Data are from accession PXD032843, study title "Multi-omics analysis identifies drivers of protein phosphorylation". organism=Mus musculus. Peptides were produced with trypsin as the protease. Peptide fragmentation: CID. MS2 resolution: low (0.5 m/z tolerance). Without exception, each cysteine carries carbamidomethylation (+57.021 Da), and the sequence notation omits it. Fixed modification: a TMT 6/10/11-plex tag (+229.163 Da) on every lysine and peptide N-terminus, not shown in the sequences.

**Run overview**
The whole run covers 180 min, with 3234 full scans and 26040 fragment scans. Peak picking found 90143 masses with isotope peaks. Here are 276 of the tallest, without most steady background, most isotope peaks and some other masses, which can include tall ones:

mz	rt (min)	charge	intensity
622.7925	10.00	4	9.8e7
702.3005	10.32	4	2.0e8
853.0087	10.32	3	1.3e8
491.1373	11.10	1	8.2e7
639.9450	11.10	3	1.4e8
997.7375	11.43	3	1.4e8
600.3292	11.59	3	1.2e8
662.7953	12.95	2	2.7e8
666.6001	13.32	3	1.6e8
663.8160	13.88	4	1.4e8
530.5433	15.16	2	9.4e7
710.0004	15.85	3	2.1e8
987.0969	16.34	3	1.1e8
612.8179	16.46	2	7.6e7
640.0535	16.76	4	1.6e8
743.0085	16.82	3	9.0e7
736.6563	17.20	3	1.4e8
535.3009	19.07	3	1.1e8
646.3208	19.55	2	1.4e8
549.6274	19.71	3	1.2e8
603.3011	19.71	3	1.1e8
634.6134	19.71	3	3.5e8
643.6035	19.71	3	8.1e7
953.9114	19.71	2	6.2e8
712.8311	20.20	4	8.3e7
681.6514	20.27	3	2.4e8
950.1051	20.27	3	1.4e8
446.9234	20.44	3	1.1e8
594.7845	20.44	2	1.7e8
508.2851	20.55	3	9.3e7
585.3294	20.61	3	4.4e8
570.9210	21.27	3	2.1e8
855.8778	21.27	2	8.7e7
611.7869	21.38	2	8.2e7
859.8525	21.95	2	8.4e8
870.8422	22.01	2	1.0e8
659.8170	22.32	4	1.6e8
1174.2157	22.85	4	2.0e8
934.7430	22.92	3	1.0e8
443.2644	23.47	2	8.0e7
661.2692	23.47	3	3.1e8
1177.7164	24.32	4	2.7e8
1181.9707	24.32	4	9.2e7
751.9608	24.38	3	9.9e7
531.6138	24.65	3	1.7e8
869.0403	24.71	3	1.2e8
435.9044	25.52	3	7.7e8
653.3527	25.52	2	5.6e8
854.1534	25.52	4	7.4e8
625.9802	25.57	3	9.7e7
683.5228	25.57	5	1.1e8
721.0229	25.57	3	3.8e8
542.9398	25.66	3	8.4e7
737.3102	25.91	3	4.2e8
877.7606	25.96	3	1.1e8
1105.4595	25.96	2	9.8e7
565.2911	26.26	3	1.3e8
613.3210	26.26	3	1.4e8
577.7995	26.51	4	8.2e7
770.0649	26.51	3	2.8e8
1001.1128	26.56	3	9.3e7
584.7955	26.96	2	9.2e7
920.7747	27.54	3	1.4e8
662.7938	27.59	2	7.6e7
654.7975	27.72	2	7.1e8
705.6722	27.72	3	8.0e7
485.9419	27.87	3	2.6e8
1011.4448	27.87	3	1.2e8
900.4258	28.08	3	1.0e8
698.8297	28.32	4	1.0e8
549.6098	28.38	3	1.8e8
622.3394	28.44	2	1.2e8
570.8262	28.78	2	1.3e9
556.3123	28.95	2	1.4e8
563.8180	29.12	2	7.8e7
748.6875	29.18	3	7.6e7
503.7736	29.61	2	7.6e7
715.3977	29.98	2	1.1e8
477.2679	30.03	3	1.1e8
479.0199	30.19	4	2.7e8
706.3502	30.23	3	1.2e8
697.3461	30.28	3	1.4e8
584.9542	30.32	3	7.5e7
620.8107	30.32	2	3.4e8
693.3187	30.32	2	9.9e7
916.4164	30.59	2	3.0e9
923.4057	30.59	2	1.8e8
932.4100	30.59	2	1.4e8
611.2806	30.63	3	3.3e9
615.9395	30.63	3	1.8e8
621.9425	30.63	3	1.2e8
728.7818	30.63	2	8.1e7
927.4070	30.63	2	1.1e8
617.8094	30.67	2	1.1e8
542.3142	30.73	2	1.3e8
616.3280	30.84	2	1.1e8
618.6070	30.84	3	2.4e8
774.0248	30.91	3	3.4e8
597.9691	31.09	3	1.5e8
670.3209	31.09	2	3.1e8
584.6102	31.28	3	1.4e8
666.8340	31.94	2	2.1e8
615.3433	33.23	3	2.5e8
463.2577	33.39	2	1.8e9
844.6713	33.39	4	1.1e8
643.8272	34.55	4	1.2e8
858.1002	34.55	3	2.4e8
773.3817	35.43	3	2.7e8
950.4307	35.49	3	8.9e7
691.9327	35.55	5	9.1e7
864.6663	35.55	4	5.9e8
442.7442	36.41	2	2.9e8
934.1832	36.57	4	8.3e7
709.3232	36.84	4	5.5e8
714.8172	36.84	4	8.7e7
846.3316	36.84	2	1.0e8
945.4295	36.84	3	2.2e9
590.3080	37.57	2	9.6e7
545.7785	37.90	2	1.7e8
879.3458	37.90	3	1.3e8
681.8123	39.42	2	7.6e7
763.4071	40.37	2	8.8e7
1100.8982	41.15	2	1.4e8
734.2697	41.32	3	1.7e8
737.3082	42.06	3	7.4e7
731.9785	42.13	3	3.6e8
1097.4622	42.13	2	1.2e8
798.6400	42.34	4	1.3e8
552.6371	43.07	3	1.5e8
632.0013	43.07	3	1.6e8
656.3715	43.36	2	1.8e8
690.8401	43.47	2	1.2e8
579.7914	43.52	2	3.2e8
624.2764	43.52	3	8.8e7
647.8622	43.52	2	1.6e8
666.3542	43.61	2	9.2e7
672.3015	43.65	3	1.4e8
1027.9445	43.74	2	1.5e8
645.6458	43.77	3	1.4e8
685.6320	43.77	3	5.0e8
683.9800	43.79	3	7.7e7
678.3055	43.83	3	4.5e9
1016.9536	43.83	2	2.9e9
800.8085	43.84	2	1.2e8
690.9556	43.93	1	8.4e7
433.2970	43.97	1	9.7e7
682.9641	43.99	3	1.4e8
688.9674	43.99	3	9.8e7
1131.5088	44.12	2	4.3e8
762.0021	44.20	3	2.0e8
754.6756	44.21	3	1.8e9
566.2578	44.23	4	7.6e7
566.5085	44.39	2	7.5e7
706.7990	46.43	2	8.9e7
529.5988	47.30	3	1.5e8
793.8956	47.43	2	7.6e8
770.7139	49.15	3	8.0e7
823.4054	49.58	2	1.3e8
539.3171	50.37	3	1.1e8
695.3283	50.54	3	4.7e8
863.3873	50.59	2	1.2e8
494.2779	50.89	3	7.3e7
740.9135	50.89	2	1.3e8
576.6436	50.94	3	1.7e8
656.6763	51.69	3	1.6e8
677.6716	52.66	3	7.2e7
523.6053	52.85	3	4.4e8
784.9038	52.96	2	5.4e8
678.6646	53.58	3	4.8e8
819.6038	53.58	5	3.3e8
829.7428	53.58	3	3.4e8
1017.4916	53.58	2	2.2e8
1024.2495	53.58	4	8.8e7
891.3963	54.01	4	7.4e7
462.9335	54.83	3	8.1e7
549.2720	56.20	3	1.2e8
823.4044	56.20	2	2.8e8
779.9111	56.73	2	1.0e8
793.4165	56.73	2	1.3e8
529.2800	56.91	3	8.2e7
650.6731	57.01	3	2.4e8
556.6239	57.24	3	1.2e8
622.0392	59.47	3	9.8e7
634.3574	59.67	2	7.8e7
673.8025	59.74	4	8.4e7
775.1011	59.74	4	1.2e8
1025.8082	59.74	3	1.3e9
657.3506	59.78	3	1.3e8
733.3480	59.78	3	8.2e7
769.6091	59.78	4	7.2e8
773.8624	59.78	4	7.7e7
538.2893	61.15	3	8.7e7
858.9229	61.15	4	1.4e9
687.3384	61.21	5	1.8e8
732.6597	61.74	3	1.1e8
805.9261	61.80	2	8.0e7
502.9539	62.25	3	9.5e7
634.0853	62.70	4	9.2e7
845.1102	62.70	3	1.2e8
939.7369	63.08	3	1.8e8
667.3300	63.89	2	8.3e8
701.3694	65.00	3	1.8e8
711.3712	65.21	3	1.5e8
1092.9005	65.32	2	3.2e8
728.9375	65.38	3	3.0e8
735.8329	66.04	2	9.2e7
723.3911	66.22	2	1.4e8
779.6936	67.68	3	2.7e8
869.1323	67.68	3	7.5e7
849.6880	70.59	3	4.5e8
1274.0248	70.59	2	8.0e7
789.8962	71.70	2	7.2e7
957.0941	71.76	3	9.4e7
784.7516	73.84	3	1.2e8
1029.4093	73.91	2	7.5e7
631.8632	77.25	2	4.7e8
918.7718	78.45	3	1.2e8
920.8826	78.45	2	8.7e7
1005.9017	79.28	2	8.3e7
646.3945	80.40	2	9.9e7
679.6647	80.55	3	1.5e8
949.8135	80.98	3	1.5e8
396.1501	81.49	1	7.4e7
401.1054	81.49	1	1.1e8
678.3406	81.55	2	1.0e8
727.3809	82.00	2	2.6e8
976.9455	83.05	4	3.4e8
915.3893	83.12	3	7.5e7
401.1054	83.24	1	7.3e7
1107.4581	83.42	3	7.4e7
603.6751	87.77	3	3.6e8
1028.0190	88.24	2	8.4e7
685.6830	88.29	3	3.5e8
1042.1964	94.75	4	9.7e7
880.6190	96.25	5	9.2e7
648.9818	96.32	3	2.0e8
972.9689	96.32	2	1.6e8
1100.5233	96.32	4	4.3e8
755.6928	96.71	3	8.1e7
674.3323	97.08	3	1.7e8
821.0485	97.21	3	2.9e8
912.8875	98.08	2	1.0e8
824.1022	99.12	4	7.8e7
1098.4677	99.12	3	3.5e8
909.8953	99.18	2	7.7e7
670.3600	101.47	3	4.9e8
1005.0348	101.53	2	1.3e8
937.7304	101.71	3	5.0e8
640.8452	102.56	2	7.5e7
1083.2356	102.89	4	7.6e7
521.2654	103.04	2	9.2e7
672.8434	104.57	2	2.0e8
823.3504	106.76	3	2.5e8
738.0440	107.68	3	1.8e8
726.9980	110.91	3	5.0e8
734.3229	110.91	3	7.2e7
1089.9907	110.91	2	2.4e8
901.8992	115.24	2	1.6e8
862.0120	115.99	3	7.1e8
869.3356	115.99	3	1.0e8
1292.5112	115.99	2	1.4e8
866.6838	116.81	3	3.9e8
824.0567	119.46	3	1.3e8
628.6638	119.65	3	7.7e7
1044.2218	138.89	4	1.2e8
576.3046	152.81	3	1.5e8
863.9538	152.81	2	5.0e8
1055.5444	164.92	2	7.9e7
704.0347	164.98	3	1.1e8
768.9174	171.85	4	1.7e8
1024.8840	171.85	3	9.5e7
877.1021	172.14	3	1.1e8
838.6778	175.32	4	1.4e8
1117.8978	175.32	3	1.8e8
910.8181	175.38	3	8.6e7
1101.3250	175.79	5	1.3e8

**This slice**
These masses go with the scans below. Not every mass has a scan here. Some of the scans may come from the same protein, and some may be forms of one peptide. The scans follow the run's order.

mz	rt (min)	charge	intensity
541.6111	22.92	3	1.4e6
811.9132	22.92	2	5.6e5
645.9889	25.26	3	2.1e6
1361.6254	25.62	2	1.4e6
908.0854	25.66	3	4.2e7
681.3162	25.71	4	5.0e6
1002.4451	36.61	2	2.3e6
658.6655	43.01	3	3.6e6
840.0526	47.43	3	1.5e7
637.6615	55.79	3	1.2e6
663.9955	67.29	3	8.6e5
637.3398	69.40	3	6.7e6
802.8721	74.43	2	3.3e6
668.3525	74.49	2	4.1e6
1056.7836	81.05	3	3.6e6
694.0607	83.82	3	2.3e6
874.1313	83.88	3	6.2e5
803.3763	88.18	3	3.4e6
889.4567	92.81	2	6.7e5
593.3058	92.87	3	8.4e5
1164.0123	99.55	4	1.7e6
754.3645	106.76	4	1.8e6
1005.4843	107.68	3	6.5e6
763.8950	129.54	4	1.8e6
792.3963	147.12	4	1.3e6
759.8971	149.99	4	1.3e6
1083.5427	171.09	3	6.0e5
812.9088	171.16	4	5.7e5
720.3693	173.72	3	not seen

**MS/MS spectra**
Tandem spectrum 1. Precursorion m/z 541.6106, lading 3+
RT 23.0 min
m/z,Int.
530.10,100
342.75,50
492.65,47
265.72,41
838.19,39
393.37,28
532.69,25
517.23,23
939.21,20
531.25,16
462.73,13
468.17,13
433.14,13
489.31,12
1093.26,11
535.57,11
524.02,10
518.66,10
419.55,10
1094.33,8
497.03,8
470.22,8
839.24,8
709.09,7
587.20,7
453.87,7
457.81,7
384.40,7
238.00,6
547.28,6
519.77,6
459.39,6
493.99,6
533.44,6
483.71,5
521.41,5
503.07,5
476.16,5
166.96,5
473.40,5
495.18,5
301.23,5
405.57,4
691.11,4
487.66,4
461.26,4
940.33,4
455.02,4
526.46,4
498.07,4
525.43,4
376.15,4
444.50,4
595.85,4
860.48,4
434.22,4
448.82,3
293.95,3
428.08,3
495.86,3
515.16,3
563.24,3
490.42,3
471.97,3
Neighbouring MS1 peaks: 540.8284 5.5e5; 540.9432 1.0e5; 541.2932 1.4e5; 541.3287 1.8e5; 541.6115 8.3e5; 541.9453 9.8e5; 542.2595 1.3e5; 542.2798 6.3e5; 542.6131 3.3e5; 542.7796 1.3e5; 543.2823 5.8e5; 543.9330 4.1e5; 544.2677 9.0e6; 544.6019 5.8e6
Candidates:
  S[Phospho]PSQEPSAPGK (90%)
  SPS[Phospho]QEPSAPGK (5%)
Protein: Eukaryotic translation initiation factor 3 subunit B (Eif3b, Q8JZQ9)
Matched peaks (top candidate): 376.15 (y1 +K), 433.14 (y2 +G), 530.10 (y3 +P), 265.72 (y3^2), 393.37 (y6^2 +PSA), 457.81 (y7^2 +E), 493.99 (b2 +S[Phospho]P), 709.09 (b4 +SQ), 838.19 (b5 +E), 468.17 (b6^2 +P), 1093.26 (b8 +SA), 691.11 (b4-H2O), 462.73 (b7-H3PO4^2), 419.55 (b5^2 or b6-H3PO4^2), 535.57 (prec-H2O^3), 434.22 (y2 isotope), 531.25 (y3 isotope), 839.24 (b5 isotope), 1094.33 (b8 isotope)

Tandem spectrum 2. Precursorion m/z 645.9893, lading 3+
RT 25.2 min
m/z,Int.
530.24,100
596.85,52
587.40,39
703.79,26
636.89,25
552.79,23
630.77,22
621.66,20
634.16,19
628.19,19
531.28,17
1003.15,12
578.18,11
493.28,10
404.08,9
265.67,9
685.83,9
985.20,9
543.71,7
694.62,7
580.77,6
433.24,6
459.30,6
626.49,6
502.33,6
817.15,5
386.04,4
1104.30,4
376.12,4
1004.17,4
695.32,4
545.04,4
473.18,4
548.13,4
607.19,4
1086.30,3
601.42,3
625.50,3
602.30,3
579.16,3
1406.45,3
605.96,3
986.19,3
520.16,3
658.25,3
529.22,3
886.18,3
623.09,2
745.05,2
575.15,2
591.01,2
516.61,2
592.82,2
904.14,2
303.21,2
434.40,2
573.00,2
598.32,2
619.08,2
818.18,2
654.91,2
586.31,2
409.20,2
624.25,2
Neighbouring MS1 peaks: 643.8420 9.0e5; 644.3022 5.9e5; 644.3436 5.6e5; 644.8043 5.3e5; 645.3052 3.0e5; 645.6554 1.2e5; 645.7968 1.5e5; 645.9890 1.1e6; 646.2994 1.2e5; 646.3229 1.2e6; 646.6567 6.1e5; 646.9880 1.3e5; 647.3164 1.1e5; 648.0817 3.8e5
Candidates:
  AM[Oxidation]S[Phospho]TTSVTSSQPGK (60%)
  AM[Oxidation]ST[Phospho]TSVTSSQPGK (20%)
  AM[Oxidation]STT[Phospho]SVTSSQPGK (15%)
Protein: Drebrin-like protein (Dbnl, Q62418)
Matched peaks (top candidate): 376.12 (y1 +K), 433.24 (y2 +G), 530.24 (y3 +P), 265.67 (y3^2), 658.25 (y4 +Q), 745.05 (y12^2), 817.15 (b5), 904.14 (b6 +S), 1003.15 (b7 +V), 502.33 (b7^2), 1104.30 (b8 +T), 552.79 (b8^2), 1406.45 (b11 +SSQ), 886.18 (b6-H2O), 985.20 (b7-H2O), 493.28 (b7-H2O^2), 543.71 (b8-H2O^2), 630.77 (b10-H2O^2), 587.40 (b9-H2O^2 or a3), 703.79 (b11^2 or b12-H3PO4^2), 434.40 (y2 isotope), 531.28 (y3 isotope), 818.18 (b5 isotope), 986.19 (b7-H2O isotope), 1004.17 (b7 isotope)

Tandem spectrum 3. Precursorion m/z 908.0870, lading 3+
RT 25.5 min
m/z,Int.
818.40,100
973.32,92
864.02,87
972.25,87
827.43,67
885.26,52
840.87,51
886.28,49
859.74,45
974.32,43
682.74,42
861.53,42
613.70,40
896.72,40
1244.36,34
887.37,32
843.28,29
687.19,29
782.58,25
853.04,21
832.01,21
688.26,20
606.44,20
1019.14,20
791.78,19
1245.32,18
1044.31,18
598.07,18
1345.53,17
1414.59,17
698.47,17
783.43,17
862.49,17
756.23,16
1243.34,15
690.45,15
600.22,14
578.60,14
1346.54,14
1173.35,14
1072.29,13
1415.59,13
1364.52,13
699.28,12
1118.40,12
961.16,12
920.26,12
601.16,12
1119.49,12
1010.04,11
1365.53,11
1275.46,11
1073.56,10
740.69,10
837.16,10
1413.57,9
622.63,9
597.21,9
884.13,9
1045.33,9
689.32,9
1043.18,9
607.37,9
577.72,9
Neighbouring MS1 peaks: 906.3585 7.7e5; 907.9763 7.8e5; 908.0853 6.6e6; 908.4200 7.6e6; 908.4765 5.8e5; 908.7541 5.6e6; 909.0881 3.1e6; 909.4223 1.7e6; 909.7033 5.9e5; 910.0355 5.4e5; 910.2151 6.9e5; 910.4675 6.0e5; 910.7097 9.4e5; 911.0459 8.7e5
Candidates:
  PAAQS[Phospho]EEETATSPAASPTPQSAER (30%)
  PAAQSEEETATS[Phospho]PAASPTPQSAER (30%)
  PAAQSEEET[Phospho]ATSPAASPTPQSAER (5%)
Protein: Eukaryotic translation initiation factor 3 subunit B (Eif3b, Q8JZQ9), if the peptide is right
Matched peaks (top candidate): 687.19 (y6), 885.26 (y8 +PT), 972.25 (y9 +S), 1043.18 (y10 +A), 606.44 (y12^2 +PA), 597.21 (b4), 840.87 (b14^2), 1413.57 (b12-H3PO4), 756.23 (b12^2 or b13-H3PO4^2)

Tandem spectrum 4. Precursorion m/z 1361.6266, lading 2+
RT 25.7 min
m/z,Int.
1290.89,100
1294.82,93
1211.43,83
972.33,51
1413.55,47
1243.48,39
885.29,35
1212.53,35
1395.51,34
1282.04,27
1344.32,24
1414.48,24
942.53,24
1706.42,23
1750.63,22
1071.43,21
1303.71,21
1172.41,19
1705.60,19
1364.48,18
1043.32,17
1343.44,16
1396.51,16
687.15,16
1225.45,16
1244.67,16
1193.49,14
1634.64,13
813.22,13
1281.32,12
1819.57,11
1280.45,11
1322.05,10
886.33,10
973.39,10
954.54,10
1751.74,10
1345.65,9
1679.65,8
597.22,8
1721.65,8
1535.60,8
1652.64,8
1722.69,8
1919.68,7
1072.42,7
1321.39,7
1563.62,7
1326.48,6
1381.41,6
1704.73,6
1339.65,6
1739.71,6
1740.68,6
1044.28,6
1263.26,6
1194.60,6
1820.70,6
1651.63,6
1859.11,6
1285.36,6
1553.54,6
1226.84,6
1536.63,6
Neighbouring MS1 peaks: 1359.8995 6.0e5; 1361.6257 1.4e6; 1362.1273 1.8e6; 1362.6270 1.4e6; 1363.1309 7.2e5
Candidates:
  PAAQSEEETATS[Phospho]PAASPTPQSAER (98%)
Protein: Eukaryotic translation initiation factor 3 subunit B (Eif3b, Q8JZQ9)
Matched peaks: 687.15 (y6), 885.29 (y8 +PT), 972.33 (y9 +S), 1043.32 (y10 +A), 1211.43 (y12 +PA), 597.22 (b4), 813.22 (b6 +SE), 942.53 (b7 +E), 1071.43 (b8 +E), 1172.41 (b9 +T), 1243.48 (b10 +A), 1679.65 (b14), 1750.63 (b15 +A), 1193.49 (y12-H2O), 1280.45 (y13-H3PO4), 1381.41 (y14-H3PO4), 1553.54 (y16-H3PO4), 1634.64 (y16-NH3), 1225.45 (b10-H2O), 1326.48 (b11-H2O), 1413.55 (b12-H3PO4), 1652.64 (b15-H3PO4), 1739.71 (b16-H3PO4), 1819.57 (b16-H2O), 886.33 (y8 isotope), 973.39 (y9 isotope), 1044.28 (y10 isotope), 1072.42 (b8 isotope), 1194.60 (y12-H2O isotope), 1212.53 (y12 isotope), 1244.67 (b10 isotope), 1414.48 (b12-H3PO4 isotope), 1740.68 (b16-H3PO4 isotope), 1751.74 (b15 isotope)

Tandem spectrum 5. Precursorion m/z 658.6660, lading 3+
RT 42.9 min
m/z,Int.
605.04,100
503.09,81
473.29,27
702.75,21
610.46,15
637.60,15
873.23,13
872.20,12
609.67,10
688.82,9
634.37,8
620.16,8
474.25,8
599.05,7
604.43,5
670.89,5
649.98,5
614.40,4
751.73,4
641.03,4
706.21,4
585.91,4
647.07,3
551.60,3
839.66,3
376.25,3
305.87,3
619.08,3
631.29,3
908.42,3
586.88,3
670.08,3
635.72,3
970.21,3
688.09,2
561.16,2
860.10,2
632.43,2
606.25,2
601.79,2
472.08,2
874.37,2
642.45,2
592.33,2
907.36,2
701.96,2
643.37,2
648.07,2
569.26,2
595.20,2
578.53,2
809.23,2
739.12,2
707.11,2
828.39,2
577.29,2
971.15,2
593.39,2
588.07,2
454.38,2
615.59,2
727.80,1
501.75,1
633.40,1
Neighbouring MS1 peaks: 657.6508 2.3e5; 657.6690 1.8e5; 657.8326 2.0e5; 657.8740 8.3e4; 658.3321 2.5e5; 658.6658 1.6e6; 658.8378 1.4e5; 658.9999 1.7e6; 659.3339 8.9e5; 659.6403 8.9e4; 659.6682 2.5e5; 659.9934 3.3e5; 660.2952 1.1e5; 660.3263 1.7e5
Candidates:
  ELM[Oxidation]SPS[Phospho]PPAEHPK (70%)
  ELM[Oxidation]S[Phospho]PSPPAEHPK (30%)
Protein: Proline and serine-rich protein 2 (Proser2, Q8C5R2)
Matched peaks (top candidate): 376.25 (y1 +K), 473.29 (y2 +P), 610.46 (y3 +H), 503.09 (y7^2), 706.21 (b4), 592.33 (y3-H2O), 585.91 (y9-H3PO4^2), 609.67 (b9-H2O^2 or b9-NH3^2), 702.75 (y11-H3PO4^2 or b11-H3PO4^2), 474.25 (y2 isotope), 707.11 (b4 isotope)

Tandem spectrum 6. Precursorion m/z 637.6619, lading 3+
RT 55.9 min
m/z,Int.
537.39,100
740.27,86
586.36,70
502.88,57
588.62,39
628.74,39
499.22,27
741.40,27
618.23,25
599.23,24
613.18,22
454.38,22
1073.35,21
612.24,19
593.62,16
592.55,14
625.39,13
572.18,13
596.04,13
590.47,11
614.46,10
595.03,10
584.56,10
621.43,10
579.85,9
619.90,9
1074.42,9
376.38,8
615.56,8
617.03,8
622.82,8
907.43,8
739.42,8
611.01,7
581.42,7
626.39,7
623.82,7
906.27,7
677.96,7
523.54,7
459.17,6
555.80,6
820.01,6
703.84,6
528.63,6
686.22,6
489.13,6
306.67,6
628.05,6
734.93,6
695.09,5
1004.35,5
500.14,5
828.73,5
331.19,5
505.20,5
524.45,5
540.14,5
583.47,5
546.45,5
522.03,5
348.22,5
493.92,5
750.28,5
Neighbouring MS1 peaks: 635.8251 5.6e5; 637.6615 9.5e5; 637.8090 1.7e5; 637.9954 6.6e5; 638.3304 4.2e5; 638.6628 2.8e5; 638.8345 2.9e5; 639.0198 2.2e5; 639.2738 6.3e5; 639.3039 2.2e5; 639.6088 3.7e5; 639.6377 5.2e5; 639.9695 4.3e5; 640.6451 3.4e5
Candidates:
  TPALQPS[Phospho]PDVHNGLR (99%)
Protein: Zinc finger CCCH domain-containing protein 11A (Zc3h11a, Q6NZF1)
Matched peaks: 459.17 (y4), 596.04 (y5 +H), 907.43 (y8 +PDV), 454.38 (y8^2), 586.36 (y10^2 +PS[Phospho]), 331.19 (b1 +T), 499.22 (b3 +PA), 612.24 (b4 +L), 740.27 (b5 +Q), 1004.35 (b7 +PS[Phospho]), 502.88 (b7^2), 677.96 (b11-H3PO4^2), 734.93 (b12-H3PO4^2), 820.01 (b14-H3PO4^2), 537.39 (y10-H3PO4^2 or y9^2), 500.14 (b3 isotope), 741.40 (b5 isotope)

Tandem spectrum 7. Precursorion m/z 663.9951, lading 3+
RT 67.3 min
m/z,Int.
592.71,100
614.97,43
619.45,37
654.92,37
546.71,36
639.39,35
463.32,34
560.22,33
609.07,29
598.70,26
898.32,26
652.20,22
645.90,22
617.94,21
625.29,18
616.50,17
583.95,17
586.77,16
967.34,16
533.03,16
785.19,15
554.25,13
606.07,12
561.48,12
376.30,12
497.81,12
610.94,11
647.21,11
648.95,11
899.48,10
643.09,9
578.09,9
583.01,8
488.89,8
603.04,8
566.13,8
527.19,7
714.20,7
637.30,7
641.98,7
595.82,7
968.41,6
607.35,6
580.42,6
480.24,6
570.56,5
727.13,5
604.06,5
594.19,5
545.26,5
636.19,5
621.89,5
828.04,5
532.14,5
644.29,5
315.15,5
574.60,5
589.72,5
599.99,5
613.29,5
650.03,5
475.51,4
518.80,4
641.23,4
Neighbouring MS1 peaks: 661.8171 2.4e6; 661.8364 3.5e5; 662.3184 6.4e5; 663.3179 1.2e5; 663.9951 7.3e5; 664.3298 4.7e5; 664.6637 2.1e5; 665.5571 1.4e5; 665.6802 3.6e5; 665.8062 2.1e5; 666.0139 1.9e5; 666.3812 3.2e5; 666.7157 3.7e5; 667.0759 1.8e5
Candidates:
  LAGNEALS[Phospho]PTS[Phospho]PSK (90%)
Protein: Proline and serine-rich protein 2 (Proser2, Q8C5R2)
Matched peaks: 376.30 (y1 +K), 463.32 (y2 +S), 560.22 (y3 +P), 727.13 (y4 +S[Phospho]), 546.71 (y7^2 +S[Phospho]PT), 714.20 (b5), 785.19 (b6 +A), 898.32 (b7 +L), 497.81 (y7-H3PO4^2), 554.25 (y8-H3PO4^2), 589.72 (y9-H3PO4^2), 967.34 (b8-H3PO4), 533.03 (b9-H3PO4^2 or b8^2), 899.48 (b7 isotope), 968.41 (b8-H3PO4 isotope)

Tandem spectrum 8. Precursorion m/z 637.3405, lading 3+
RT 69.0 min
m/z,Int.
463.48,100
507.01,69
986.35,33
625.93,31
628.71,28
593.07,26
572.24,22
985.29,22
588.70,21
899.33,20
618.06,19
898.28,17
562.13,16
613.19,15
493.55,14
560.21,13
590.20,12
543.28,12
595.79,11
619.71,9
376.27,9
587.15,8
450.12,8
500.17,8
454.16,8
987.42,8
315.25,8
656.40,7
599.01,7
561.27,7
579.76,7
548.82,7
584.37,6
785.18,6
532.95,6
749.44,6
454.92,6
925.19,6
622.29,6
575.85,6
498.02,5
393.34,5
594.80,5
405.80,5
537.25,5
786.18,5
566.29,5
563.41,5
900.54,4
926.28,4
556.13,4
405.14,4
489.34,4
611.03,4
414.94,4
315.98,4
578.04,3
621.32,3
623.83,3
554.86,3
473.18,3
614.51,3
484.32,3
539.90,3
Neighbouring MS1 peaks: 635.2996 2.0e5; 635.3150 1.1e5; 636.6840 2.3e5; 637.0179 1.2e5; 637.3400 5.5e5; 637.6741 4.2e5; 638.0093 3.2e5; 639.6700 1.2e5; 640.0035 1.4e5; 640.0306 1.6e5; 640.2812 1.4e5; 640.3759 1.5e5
Compared with scan 7, this peptide measures about 79.96 Da lighter. Recurring here: that scan's b6, b7, y1 and y3. Shifted by that mass, divided by the ion's charge: scan 7's y7^2 to 507.01.
Candidates:
  LAGNEALSPTS[Phospho]PSK (80%)
  LAGNEALSPTSPS[Phospho]K (10%)
Protein: Proline and serine-rich protein 2 (Proser2, Q8C5R2)
Matched peaks (top candidate): 376.27 (y1 +K), 560.21 (y3 +PS), 925.19 (y6 +PTS[Phospho]), 507.01 (y7^2 +S), 563.41 (y8^2 +L), 785.18 (b6), 898.28 (b7 +L), 450.12 (b7^2), 985.29 (b8 +S), 493.55 (b8^2), 543.28 (y3-NH3), 463.48 (y2 or y6^2), 926.28 (y6 isotope)

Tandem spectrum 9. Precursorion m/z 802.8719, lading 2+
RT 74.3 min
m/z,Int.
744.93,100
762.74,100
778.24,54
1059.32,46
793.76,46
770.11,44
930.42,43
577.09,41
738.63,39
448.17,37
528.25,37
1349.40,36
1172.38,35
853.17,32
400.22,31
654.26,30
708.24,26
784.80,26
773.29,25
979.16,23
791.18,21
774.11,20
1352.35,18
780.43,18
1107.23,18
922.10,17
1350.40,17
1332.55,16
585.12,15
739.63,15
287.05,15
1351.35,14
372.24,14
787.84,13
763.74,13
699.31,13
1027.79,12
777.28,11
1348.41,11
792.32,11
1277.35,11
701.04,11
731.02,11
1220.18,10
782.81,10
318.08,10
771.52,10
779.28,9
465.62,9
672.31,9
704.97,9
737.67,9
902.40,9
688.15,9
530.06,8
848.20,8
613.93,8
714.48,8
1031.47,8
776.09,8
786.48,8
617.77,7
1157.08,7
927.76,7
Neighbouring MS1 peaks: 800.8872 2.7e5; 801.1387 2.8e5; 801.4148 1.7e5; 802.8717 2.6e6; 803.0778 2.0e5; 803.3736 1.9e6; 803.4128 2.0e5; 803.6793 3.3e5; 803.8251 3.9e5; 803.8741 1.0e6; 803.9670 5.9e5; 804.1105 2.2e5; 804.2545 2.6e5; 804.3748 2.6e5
Candidates:
  GLQGS[Phospho]FEELCR (99%)
Protein: Long-chain-fatty-acid--CoA ligase 1 (Acsl1, P41216)
Matched peaks: 448.17 (y3 +LCR), 577.09 (y4 +E), 853.17 (y6 +FE), 287.05 (b1 +G), 400.22 (b2 +L), 528.25 (b3 +Q), 318.08 (y2-NH3), 654.26 (b5-H3PO4), 930.42 (b7-H3PO4), 1332.55 (b10-H3PO4), 372.24 (a2), 1059.32 (b8-H3PO4 or y8-H2O), 793.76 (prec-H2O^2)

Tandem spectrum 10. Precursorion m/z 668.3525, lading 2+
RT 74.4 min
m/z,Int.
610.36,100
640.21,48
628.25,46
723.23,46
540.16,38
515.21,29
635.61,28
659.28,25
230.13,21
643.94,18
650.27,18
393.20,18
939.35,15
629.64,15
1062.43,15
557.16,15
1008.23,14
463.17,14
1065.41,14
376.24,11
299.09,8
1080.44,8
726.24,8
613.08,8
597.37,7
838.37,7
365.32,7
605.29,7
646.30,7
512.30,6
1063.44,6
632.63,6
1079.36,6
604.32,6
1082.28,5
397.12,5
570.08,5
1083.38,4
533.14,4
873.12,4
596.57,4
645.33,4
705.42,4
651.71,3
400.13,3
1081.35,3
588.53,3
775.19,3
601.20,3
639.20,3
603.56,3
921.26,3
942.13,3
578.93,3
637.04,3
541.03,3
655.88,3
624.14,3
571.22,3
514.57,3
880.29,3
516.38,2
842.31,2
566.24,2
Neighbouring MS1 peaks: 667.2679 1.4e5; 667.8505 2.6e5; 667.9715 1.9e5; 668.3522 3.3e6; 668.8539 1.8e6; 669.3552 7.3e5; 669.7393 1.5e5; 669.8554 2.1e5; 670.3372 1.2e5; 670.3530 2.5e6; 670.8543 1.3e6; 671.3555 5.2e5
Candidates:
  S[Phospho]TDIFSK (98%)
Protein: Protein NEDD1 (Nedd1, P33215)
Matched peaks: 376.24 (y1 +K), 463.17 (y2 +S), 610.36 (y3 +F), 723.23 (y4 +I), 838.37 (y5 +D), 939.35 (y6 +T), 397.12 (b1 +S[Phospho]), 613.08 (b3 +TD), 726.24 (b4 +I), 705.42 (y4-H2O), 400.13 (b2-H3PO4), 515.21 (b3-H3PO4), 628.25 (b4-H3PO4), 775.19 (b5-H3PO4), 659.28 (prec-H2O^2), 516.38 (b3-H3PO4 isotope)

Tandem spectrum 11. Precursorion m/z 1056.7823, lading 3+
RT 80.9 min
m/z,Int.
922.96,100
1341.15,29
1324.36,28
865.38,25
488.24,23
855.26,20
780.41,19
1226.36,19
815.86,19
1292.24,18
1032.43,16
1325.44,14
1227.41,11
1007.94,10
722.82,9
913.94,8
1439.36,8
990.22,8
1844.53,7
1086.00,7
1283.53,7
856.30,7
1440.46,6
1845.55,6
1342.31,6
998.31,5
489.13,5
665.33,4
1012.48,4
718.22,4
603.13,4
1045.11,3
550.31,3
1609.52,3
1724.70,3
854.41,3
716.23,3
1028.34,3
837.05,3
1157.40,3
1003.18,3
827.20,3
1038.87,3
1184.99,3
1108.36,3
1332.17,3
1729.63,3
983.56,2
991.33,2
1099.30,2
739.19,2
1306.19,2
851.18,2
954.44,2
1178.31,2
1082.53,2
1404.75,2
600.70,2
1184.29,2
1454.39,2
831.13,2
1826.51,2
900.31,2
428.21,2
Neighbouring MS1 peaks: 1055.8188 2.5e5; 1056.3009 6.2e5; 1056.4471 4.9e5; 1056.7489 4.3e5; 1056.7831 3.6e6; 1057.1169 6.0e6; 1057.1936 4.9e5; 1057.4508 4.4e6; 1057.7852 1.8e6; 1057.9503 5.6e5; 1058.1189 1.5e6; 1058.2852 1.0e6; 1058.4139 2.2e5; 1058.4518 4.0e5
Candidates:
  QSCLHPFTEDDAVDPNDS[Phospho]DIDPESR (99%)
Protein: Phospholipid-transporting ATPase ABCA1 (Abca1, P41233)
Matched peaks: 488.24 (y4), 603.13 (y5 +D), 716.23 (y6 +I), 831.13 (y7 +D), 998.31 (y8 +S[Phospho]), 1324.36 (y11 +PND), 1439.36 (y12 +D), 1609.52 (y14 +AV), 1724.70 (y15 +D), 1157.40 (y20^2), 718.22 (b4), 855.26 (b5 +H), 1099.30 (b7 +PF), 550.31 (b7^2), 600.70 (b8^2 +T), 665.33 (b9^2 +E), 722.82 (b10^2 +D), 780.41 (b11^2 +D), 815.86 (b12^2 +A), 1729.63 (b13 +V), 865.38 (b13^2), 1844.53 (b14 +D), 922.96 (b14^2), 1028.34 (b16^2 +PN), 1086.00 (b17^2 +D), 1283.53 (b20^2 +S[Phospho]DI), 1341.15 (b21^2 +D), 900.31 (y8-H3PO4), 1108.36 (y20-H3PO4^2), 913.94 (b14-H2O^2), 1292.24 (b21-H3PO4^2), 1226.36 (y11-H3PO4 or y21^2), 489.13 (y4 isotope), 856.30 (b5 isotope), 1325.44 (y11 isotope), 1845.55 (b14 isotope)

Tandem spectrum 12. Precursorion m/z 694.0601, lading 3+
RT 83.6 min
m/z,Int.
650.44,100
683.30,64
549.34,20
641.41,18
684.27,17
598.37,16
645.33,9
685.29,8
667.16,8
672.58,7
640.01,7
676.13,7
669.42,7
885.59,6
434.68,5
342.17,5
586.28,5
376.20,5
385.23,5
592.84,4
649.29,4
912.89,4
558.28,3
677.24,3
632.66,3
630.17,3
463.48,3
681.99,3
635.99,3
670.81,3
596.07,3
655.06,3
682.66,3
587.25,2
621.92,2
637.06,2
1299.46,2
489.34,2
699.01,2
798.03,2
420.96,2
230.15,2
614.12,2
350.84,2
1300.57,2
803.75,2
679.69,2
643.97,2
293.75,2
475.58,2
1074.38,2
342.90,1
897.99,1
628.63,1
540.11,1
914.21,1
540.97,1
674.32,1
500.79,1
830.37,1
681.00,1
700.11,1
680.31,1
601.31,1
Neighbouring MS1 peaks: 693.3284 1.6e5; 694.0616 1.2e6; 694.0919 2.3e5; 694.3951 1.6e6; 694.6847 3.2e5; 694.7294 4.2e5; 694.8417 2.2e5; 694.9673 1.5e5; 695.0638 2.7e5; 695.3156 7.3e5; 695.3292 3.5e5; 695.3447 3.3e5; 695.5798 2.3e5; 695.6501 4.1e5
Candidates:
  KLS[Phospho]VGGDSDPPLK (99%)
Protein: Zinc finger CCCH domain-containing protein 11A (Zc3h11a, Q6NZF1)
Matched peaks: 376.20 (y1 +K), 489.34 (y2 +L), 586.28 (y3 +P), 683.30 (y4 +P), 885.59 (y6 +SD), 385.23 (b3-H3PO4^2), 463.48 (b5-H3PO4^2), 592.84 (b8-H3PO4^2), 650.44 (b9-H3PO4^2), 699.01 (b10-H3PO4^2), 672.58 (a2), 549.34 (b7-H3PO4^2 or y9-NH3^2), 598.37 (b7^2 or y10-H2O^2), 641.41 (b8^2 or y11-H3PO4^2), 684.27 (y4 isotope)

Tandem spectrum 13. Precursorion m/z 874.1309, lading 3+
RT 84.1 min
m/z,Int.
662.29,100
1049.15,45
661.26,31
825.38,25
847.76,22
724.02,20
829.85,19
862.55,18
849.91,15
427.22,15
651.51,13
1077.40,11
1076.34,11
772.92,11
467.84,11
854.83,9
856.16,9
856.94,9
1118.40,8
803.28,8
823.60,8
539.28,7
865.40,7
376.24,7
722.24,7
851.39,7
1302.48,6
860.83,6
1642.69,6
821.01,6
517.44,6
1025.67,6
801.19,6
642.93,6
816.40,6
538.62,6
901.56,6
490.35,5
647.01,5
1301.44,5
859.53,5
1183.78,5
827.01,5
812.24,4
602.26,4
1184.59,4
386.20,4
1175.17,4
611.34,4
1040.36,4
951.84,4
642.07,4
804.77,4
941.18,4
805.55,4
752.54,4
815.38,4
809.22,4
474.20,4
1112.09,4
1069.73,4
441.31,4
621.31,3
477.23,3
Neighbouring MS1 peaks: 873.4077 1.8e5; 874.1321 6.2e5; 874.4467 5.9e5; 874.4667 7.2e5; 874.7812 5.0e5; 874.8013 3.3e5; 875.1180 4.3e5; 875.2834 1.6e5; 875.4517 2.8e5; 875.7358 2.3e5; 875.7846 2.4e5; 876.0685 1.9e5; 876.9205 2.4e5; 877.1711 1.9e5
Candidates:
  RPLS[Phospho]GPDVSTPQPGSLTSGTK (80%)
  RPLSGPDVST[Phospho]PQPGSLTSGTK (15%)
Protein: Serine/threonine-protein kinase PAK 4 (Pak4, Q8BTW9)
Matched peaks (top candidate): 376.24 (y1 +K), 477.23 (y2 +T), 621.31 (y4 +SG), 490.35 (y8^2), 1076.34 (y9 +P), 538.62 (y9^2), 1118.40 (y20^2), 386.20 (b1 +R), 772.92 (b12^2), 849.91 (b14^2 +PG), 803.28 (b5-NH3), 467.84 (b7-H3PO4^2), 517.44 (b8-H3PO4^2), 1302.48 (b10-NH3), 611.34 (b10-H3PO4^2), 724.02 (b12-H3PO4^2), 801.19 (b14-H3PO4^2), 651.51 (y11^2 or b10-H2O^2)

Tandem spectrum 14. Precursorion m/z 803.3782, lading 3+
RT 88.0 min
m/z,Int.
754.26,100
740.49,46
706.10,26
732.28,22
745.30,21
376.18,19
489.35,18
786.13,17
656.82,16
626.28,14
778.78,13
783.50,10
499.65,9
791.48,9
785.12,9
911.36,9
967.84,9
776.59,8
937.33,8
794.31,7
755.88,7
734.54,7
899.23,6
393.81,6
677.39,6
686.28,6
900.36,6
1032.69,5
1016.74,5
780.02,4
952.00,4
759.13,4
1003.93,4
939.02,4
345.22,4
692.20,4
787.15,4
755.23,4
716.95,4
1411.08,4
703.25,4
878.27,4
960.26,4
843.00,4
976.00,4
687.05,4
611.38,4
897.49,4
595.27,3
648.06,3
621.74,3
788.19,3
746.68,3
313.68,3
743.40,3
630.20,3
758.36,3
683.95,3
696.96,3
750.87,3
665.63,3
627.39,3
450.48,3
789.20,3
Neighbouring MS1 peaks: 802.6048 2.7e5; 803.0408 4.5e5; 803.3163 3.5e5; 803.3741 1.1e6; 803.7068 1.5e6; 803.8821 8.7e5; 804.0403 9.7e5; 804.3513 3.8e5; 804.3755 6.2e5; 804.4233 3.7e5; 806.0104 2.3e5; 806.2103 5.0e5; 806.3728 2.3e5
Candidates:
  DIHCS[Phospho]DEEDVLCHIK (90%)
Protein: Cadherin-like and PC-esterase domain containing 1 (Cped1, B2RX70)
Matched peaks: 376.18 (y1 +K), 489.35 (y2 +I), 626.28 (y3 +H), 313.68 (y3^2), 786.13 (y4 +C), 393.81 (y4^2), 499.65 (y6^2 +VL), 621.74 (y8^2 +ED), 686.28 (y9^2 +E), 976.00 (y13^2), 345.22 (b1 +D), 595.27 (b3 +IH), 648.06 (b8^2), 960.26 (b13^2), 1016.74 (b14^2 +I), 778.78 (y11-H3PO4^2), 656.82 (b9-H3PO4^2), 843.00 (b12-H3PO4^2), 911.36 (b13-H3PO4^2), 967.84 (b14-H3PO4^2), 706.10 (b10-H3PO4^2 or b9^2), 627.39 (y3 isotope), 787.15 (y4 isotope)

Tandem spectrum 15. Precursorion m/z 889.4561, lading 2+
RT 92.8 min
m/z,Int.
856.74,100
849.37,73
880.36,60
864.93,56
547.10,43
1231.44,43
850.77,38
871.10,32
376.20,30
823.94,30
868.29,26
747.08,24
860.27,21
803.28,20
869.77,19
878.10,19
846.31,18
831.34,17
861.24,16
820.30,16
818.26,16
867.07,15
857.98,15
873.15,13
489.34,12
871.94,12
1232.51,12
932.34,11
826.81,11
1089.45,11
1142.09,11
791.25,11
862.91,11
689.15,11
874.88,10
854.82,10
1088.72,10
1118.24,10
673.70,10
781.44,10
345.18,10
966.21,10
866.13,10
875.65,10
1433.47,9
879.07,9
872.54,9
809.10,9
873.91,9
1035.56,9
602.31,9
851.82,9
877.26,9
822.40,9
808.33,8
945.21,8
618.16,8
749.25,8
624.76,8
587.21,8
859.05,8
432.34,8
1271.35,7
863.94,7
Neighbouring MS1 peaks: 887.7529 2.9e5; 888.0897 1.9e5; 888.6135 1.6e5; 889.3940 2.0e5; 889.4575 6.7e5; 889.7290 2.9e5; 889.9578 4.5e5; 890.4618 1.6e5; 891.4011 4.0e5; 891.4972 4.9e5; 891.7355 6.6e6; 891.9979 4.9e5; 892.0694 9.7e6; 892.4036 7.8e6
Candidates:
  DSDAEVY[Phospho]SIIK (90%)
  DSDAEVYS[Phospho]IIK (10%)
Protein: Serine hydroxymethyltransferase, cytosolic (Shmt1, P50431)
Matched peaks (top candidate): 376.20 (y1 +K), 489.34 (y2 +I), 602.31 (y3 +I), 689.15 (y4 +S), 932.34 (y5 +Y[Phospho]), 1231.44 (y8 +AEV), 673.70 (y9^2 +D), 1433.47 (y10 +S), 345.18 (b1 +D), 432.34 (b2 +S), 547.10 (b3 +D), 618.16 (b4 +A), 747.08 (b5 +E), 846.31 (b6 +V), 1089.45 (b7 +Y[Phospho]), 1271.35 (b9-H2O), 880.36 (prec-H2O^2), 1232.51 (y8 isotope)

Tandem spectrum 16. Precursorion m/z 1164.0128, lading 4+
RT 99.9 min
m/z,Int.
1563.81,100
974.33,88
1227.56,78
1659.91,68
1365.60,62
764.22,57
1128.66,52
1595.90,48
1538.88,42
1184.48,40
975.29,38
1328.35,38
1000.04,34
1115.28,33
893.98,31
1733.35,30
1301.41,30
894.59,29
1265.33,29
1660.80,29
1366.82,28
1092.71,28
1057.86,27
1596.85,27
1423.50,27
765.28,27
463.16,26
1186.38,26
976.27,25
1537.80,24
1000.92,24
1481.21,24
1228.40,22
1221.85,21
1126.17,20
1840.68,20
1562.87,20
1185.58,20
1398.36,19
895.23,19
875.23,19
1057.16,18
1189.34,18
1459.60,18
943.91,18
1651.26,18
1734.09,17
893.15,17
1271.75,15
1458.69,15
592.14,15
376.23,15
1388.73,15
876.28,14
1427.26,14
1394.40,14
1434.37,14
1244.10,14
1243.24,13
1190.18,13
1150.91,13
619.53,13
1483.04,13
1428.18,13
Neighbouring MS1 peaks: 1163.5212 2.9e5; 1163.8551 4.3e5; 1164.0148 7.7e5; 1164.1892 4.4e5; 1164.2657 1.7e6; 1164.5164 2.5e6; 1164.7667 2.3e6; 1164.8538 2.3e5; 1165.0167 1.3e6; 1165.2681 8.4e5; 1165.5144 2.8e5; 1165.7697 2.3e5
Candidates:
  VESSENVPSPTHPPVVINAADDDEDDDDQFS[Phospho]EEGDESK (99%)
Protein: Zinc finger CCCH domain-containing protein 11A (Zc3h11a, Q6NZF1)
Matched peaks: 376.23 (y1 +K), 463.16 (y2 +S), 592.14 (y3 +E), 764.22 (y5 +GD), 1189.34 (y8 +S[Phospho]EE), 1328.35 (y21^2), 1434.37 (y23^2 +VI), 974.33 (b7), 893.98 (b15^2), 1000.04 (b17^2 +VI), 1057.16 (b18^2 +N), 1092.71 (b19^2 +A), 1243.24 (b22^2 +ADD), 1365.60 (b24^2 +DE), 1537.80 (b27^2 +DDD), 1150.91 (y18-H3PO4^2), 1840.68 (y31^2 or y32-H3PO4^2), 765.28 (y5 isotope), 975.29 (b7 isotope), 1190.18 (y8 isotope)

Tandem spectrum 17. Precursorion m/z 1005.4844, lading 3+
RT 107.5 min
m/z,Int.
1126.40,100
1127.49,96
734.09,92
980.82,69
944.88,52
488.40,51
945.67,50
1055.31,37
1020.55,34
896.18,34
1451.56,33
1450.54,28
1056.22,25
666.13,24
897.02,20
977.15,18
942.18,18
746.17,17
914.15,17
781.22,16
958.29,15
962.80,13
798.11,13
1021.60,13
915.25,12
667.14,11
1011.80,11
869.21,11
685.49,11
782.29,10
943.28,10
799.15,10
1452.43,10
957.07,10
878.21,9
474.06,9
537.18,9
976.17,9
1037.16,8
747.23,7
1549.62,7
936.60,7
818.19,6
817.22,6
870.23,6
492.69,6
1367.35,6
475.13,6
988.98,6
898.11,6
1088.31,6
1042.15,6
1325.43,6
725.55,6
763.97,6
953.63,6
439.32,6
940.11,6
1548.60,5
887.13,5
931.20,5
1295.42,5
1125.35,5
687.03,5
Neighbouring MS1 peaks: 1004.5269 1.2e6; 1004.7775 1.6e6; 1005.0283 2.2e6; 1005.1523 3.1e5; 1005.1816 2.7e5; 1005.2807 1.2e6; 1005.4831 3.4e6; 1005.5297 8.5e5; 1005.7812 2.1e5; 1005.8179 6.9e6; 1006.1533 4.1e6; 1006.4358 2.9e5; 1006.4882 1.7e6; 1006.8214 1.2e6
Candidates:
  AGSGEDPVLAPSGT[Phospho]PPPSIPPDETFGGR (55%)
  AGSGEDPVLAPS[Phospho]GTPPPSIPPDETFGGR (40%)
Protein: Proline-, glutamic acid- and leucine-rich protein 1 (Pelp1, Q9DBD5)
Matched peaks (top candidate): 537.18 (y5), 666.13 (y6 +E), 781.22 (y7 +D), 878.21 (y8 +P), 488.40 (y9^2 +P), 1088.31 (y10 +I), 734.09 (y14^2), 896.18 (y17^2 +SGT[Phospho]), 944.88 (y18^2 +P), 980.82 (y19^2 +A), 1037.16 (y20^2 +L), 746.17 (b6), 942.18 (b8 +PV), 1055.31 (b9 +L), 1126.40 (b10 +A), 1548.60 (b14), 1020.55 (b19^2), 958.29 (y9-NH3), 1549.62 (y15-H3PO4), 931.20 (y19-H3PO4^2), 1450.54 (b14-H3PO4), 1011.80 (b19-H2O^2 or b19-NH3^2), 667.14 (y6 isotope), 747.23 (b6 isotope), 943.28 (b8 isotope), 1056.22 (b9 isotope)

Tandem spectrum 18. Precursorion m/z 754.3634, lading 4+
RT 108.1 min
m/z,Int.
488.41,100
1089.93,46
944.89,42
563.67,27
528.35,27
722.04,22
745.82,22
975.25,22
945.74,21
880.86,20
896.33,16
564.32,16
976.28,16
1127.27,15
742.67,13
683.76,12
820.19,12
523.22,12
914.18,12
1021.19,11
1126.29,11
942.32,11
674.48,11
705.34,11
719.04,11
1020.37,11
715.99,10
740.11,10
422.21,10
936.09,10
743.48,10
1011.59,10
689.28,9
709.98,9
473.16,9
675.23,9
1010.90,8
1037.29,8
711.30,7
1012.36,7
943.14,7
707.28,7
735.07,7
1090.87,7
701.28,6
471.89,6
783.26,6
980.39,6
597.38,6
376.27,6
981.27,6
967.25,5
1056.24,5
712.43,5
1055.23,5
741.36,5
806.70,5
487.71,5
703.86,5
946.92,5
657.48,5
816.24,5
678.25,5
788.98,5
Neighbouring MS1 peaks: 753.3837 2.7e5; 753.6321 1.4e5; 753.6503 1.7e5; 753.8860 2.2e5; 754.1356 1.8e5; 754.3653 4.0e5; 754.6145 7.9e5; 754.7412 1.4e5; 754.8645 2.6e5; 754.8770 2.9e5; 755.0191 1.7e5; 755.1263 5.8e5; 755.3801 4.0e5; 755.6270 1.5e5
Candidates:
  AGSGEDPVLAPSGTPPPS[Phospho]IPPDETFGGR (40%)
  AGSGEDPVLAPSGT[Phospho]PPPSIPPDETFGGR (15%)
Protein: Proline-, glutamic acid- and leucine-rich protein 1 (Pelp1, Q9DBD5), if the peptide is right
Matched peaks (top candidate): 975.25 (y9), 488.41 (y9^2), 896.33 (y17^2), 944.89 (y18^2 +P), 980.39 (y19^2 +A), 942.32 (b8), 1055.23 (b9 +L), 783.26 (b15^2), 1011.59 (b19-H2O^2), 1020.37 (b19^2 or b20-H3PO4^2), 943.14 (b8 isotope), 976.28 (y9 isotope)

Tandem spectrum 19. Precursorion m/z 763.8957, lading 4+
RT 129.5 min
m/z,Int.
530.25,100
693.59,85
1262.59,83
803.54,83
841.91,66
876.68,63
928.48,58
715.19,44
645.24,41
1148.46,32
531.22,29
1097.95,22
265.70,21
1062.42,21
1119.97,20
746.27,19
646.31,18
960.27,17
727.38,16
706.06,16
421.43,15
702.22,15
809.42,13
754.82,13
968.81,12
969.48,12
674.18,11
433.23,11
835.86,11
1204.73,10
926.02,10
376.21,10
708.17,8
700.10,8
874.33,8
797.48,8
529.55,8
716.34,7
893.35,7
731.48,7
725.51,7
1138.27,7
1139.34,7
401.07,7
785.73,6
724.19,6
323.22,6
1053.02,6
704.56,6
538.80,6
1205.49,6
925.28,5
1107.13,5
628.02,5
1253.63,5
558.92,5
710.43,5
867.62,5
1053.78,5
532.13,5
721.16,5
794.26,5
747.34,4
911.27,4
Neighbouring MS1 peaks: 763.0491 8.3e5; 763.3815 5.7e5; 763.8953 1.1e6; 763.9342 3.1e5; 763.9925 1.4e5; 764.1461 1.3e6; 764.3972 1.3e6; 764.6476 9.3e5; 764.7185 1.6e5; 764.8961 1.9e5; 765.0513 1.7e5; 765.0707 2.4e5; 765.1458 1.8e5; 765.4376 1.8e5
Candidates:
  VLTPTQVM[Oxidation]NRPSS[Phospho]ISWDGLDPGK (30%)
  VLT[Phospho]PTQVM[Oxidation]NRPSSISWDGLDPGK (25%)
  VLTPTQVM[Oxidation]NRPS[Phospho]SISWDGLDPGK (25%)
  VLTPTQVM[Oxidation]NRPSSIS[Phospho]WDGLDPGK (10%)
Protein: Phosphatidylethanolamine-binding protein 1 (Pebp1, P70296)
Matched peaks (top candidate): 376.21 (y1 +K), 433.23 (y2 +G), 530.25 (y3 +P), 265.70 (y3^2), 645.24 (y4 +D), 323.22 (y4^2), 925.28 (b14^2), 1062.42 (b16^2 +SW), 1119.97 (b17^2 +D), 1148.46 (b18^2 +G), 1204.73 (b19^2 +L), 1262.59 (b20^2 +D), 797.48 (y6-H2O), 876.68 (b14-H3PO4^2), 1053.02 (b16-H2O^2), 693.59 (b10^2 or y11-H3PO4^2), 968.81 (b15^2 or b7), 531.22 (y3 isotope), 646.31 (y4 isotope)

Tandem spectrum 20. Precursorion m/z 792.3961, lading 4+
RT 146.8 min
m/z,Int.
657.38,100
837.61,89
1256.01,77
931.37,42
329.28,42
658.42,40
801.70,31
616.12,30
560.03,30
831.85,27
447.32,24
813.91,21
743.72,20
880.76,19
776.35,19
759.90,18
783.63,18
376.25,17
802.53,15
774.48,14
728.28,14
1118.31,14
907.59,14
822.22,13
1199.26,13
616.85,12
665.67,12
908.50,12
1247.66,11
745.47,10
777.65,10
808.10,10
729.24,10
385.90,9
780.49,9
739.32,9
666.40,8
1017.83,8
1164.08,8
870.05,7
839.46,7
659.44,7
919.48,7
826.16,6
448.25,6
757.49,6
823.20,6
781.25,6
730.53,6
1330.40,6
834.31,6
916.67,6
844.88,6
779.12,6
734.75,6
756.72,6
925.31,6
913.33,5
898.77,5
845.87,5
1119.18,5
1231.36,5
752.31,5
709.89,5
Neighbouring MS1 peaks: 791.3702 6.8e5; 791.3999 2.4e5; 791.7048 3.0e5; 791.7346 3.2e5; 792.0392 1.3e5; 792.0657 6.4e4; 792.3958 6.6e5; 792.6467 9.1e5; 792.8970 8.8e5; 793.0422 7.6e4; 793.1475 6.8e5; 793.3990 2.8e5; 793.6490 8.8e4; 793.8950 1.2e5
Candidates: none found

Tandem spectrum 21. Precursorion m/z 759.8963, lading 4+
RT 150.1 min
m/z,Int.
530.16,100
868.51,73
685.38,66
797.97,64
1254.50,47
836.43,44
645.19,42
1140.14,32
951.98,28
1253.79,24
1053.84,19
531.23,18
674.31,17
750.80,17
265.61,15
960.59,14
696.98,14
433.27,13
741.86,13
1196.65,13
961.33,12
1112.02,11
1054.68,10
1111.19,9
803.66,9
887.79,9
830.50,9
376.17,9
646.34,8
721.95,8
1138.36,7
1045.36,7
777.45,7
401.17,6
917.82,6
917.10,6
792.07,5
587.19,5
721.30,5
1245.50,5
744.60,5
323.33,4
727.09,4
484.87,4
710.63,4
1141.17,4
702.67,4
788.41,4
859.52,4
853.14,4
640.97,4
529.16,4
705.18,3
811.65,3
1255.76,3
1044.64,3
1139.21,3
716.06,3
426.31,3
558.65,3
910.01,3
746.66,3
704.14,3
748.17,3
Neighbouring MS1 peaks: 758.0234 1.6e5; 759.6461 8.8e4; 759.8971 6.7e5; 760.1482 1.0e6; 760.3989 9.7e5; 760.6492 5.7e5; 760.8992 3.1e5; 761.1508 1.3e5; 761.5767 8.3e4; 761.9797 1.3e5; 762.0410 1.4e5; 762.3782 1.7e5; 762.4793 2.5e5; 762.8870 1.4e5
Candidates:
  VLTPTQVMNRPSS[Phospho]ISWDGLDPGK (70%)
  VLTPTQVMNRPS[Phospho]SISWDGLDPGK (15%)
  VLTPTQVMNRPSSIS[Phospho]WDGLDPGK (10%)
Protein: Phosphatidylethanolamine-binding protein 1 (Pebp1, P70296)
Matched peaks (top candidate): 376.17 (y1 +K), 433.27 (y2 +G), 530.16 (y3 +P), 265.61 (y3^2), 645.19 (y4 +D), 323.33 (y4^2), 685.38 (b10^2), 961.33 (b15^2), 1053.84 (b16^2 +W), 1112.02 (b17^2 +D), 1140.14 (b18^2 +G), 1254.50 (b20^2 +LD), 868.51 (b14-H3PO4^2), 951.98 (b15-H2O^2), 1196.65 (b19^2 or b9-NH3), 531.23 (y3 isotope), 646.34 (y4 isotope)

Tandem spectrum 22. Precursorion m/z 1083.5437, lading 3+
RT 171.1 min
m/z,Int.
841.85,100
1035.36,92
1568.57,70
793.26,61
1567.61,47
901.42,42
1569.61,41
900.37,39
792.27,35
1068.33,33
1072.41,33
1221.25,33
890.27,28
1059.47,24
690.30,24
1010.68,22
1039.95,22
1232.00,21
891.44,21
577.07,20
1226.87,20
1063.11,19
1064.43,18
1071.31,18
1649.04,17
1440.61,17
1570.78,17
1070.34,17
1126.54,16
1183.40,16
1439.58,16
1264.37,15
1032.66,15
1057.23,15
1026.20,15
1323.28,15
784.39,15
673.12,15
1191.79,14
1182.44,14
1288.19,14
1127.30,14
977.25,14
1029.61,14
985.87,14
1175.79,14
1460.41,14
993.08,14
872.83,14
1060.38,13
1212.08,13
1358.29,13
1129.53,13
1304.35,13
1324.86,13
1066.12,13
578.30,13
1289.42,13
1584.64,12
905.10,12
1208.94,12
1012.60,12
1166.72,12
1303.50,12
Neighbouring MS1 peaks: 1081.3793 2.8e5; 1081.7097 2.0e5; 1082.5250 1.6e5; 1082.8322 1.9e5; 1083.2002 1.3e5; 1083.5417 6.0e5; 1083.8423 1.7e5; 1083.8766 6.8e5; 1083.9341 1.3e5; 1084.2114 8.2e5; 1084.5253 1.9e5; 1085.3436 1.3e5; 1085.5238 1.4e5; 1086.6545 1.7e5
Candidates:
  YVWLVYEQEQPLS[Phospho]CDEPILSNK (90%)
Protein: Phosphatidylethanolamine-binding protein 1 (Pebp1, P70296)
Matched peaks: 577.07 (y3 +SNK), 690.30 (y4 +L), 900.37 (y6 +PI), 1584.64 (y11), 793.26 (y11^2), 841.85 (y12^2 +P), 890.27 (b5), 1182.44 (b7 +YE), 1439.58 (b9 +QE), 1567.61 (b10 +Q), 792.27 (y12-H3PO4^2), 1035.36 (b6-H2O), 1440.61 (b9 isotope)

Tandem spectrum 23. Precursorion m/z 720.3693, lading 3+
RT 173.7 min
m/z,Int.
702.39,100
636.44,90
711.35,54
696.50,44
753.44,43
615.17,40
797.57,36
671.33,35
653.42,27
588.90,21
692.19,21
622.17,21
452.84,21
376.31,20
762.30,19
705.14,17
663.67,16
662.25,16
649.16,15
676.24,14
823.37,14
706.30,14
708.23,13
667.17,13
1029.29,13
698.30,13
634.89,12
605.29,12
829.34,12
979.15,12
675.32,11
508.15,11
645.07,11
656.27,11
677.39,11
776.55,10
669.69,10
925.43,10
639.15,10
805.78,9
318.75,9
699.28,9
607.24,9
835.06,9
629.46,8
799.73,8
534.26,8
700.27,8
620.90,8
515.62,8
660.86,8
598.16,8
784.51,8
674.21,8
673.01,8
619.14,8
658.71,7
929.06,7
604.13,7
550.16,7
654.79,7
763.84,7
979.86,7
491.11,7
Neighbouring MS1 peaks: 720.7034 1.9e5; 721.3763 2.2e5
Candidates:
  ISATS[Phospho]IFFESMPYK (25%)
  IS[Phospho]ATSIFFESMPYK (15%)
  ISAT[Phospho]SIFFESMPYK (15%)
Protein: Serine hydroxymethyltransferase, cytosolic (Shmt1, P50431) (or a close relative), if the peptide is right
Matched peaks (top candidate): 376.31 (y1 +K), 636.44 (y3 +PY), 318.75 (y3^2), 515.62 (b7^2), 588.90 (b8^2 +F), 653.42 (b9^2 +E), 671.33 (b5-H3PO4), 784.51 (b6-H3PO4), 753.44 (b11-H2O^2), 762.30 (b11^2 or b12-H3PO4^2)

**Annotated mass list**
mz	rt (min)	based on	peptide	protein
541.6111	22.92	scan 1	S[Phospho]PSQEPSAPGK (site uncertain)	Eif3b
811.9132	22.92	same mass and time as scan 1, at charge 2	S[Phospho]PSQEPSAPGK (site uncertain)	Eif3b
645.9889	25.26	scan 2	AM[Oxidation]S[Phospho]TTSVTSSQPGK (site uncertain)	Dbnl
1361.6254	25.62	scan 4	PAAQSEEETATS[Phospho]PAASPTPQSAER	Eif3b
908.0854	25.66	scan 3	PAAQS[Phospho]EEETATSPAASPTPQSAER (only a guess)	Eif3b, if the peptide is right
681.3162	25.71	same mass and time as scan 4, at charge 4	PAAQSEEETATS[Phospho]PAASPTPQSAER	Eif3b
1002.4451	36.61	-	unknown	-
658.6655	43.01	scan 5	ELM[Oxidation]SPS[Phospho]PPAEHPK (site uncertain)	Proser2
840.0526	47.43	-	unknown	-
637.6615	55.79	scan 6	TPALQPS[Phospho]PDVHNGLR	Zc3h11a
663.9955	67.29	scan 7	LAGNEALS[Phospho]PTS[Phospho]PSK	Proser2
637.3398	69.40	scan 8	LAGNEALSPTS[Phospho]PSK (site uncertain)	Proser2
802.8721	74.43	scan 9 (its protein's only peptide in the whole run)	GLQGS[Phospho]FEELCR	Acsl1 (rests on one peptide)
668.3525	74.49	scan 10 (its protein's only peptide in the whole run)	S[Phospho]TDIFSK	Nedd1 (rests on one peptide)
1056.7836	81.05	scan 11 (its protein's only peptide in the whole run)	QSCLHPFTEDDAVDPNDS[Phospho]DIDPESR	Abca1 (rests on one peptide)
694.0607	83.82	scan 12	KLS[Phospho]VGGDSDPPLK	Zc3h11a
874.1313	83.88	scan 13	RPLS[Phospho]GPDVSTPQPGSLTSGTK (site uncertain)	Pak4
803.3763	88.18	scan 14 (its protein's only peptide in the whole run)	DIHCS[Phospho]DEEDVLCHIK	Cped1 (rests on one peptide)
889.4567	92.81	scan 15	DSDAEVY[Phospho]SIIK (site uncertain)	Shmt1
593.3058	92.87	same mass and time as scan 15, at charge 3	DSDAEVY[Phospho]SIIK (site uncertain)	Shmt1
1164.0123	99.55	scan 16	VESSENVPSPTHPPVVINAADDDEDDDDQFS[Phospho]EEGDESK	Zc3h11a
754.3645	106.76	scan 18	AGSGEDPVLAPSGTPPPS[Phospho]IPPDETFGGR (only a guess)	Pelp1, if the peptide is right
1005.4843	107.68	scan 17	AGSGEDPVLAPSGT[Phospho]PPPSIPPDETFGGR (site uncertain)	Pelp1
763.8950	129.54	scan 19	VLTPTQVM[Oxidation]NRPSS[Phospho]ISWDGLDPGK (site uncertain)	Pebp1
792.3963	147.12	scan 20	unknown	-
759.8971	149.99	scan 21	VLTPTQVMNRPSS[Phospho]ISWDGLDPGK (site uncertain)	Pebp1
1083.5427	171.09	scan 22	YVWLVYEQEQPLS[Phospho]CDEPILSNK	Pebp1
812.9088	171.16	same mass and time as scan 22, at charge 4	YVWLVYEQEQPLS[Phospho]CDEPILSNK	Pebp1
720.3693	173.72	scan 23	ISATS[Phospho]IFFESMPYK (only a guess)	Shmt1 (or a close relative), if the peptide is right

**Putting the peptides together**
- Scans 1 and 4: 2 peptides of Eukaryotic translation initiation factor 3 subunit B (Eif3b, Q8JZQ9). These scans cover residues 64-98 of its 803 residues. Scan 3 may belong here too.
- Scans 5, 7 and 8: 2 peptides of Proline and serine-rich protein 2 (Proser2, Q8C5R2). These scans cover residues 182-194 and 213-226 of its 471 residues.
- Scans 6, 12 and 16: 3 peptides of Zinc finger CCCH domain-containing protein 11A (Zc3h11a, Q6NZF1). These scans cover residues 141-193 and 287-299 of its 792 residues.
- Scans 19, 21 and 22: 2 peptides of Phosphatidylethanolamine-binding protein 1 (Pebp1, P70296). These scans cover residues 40-62 and 120-141 of its 187 residues.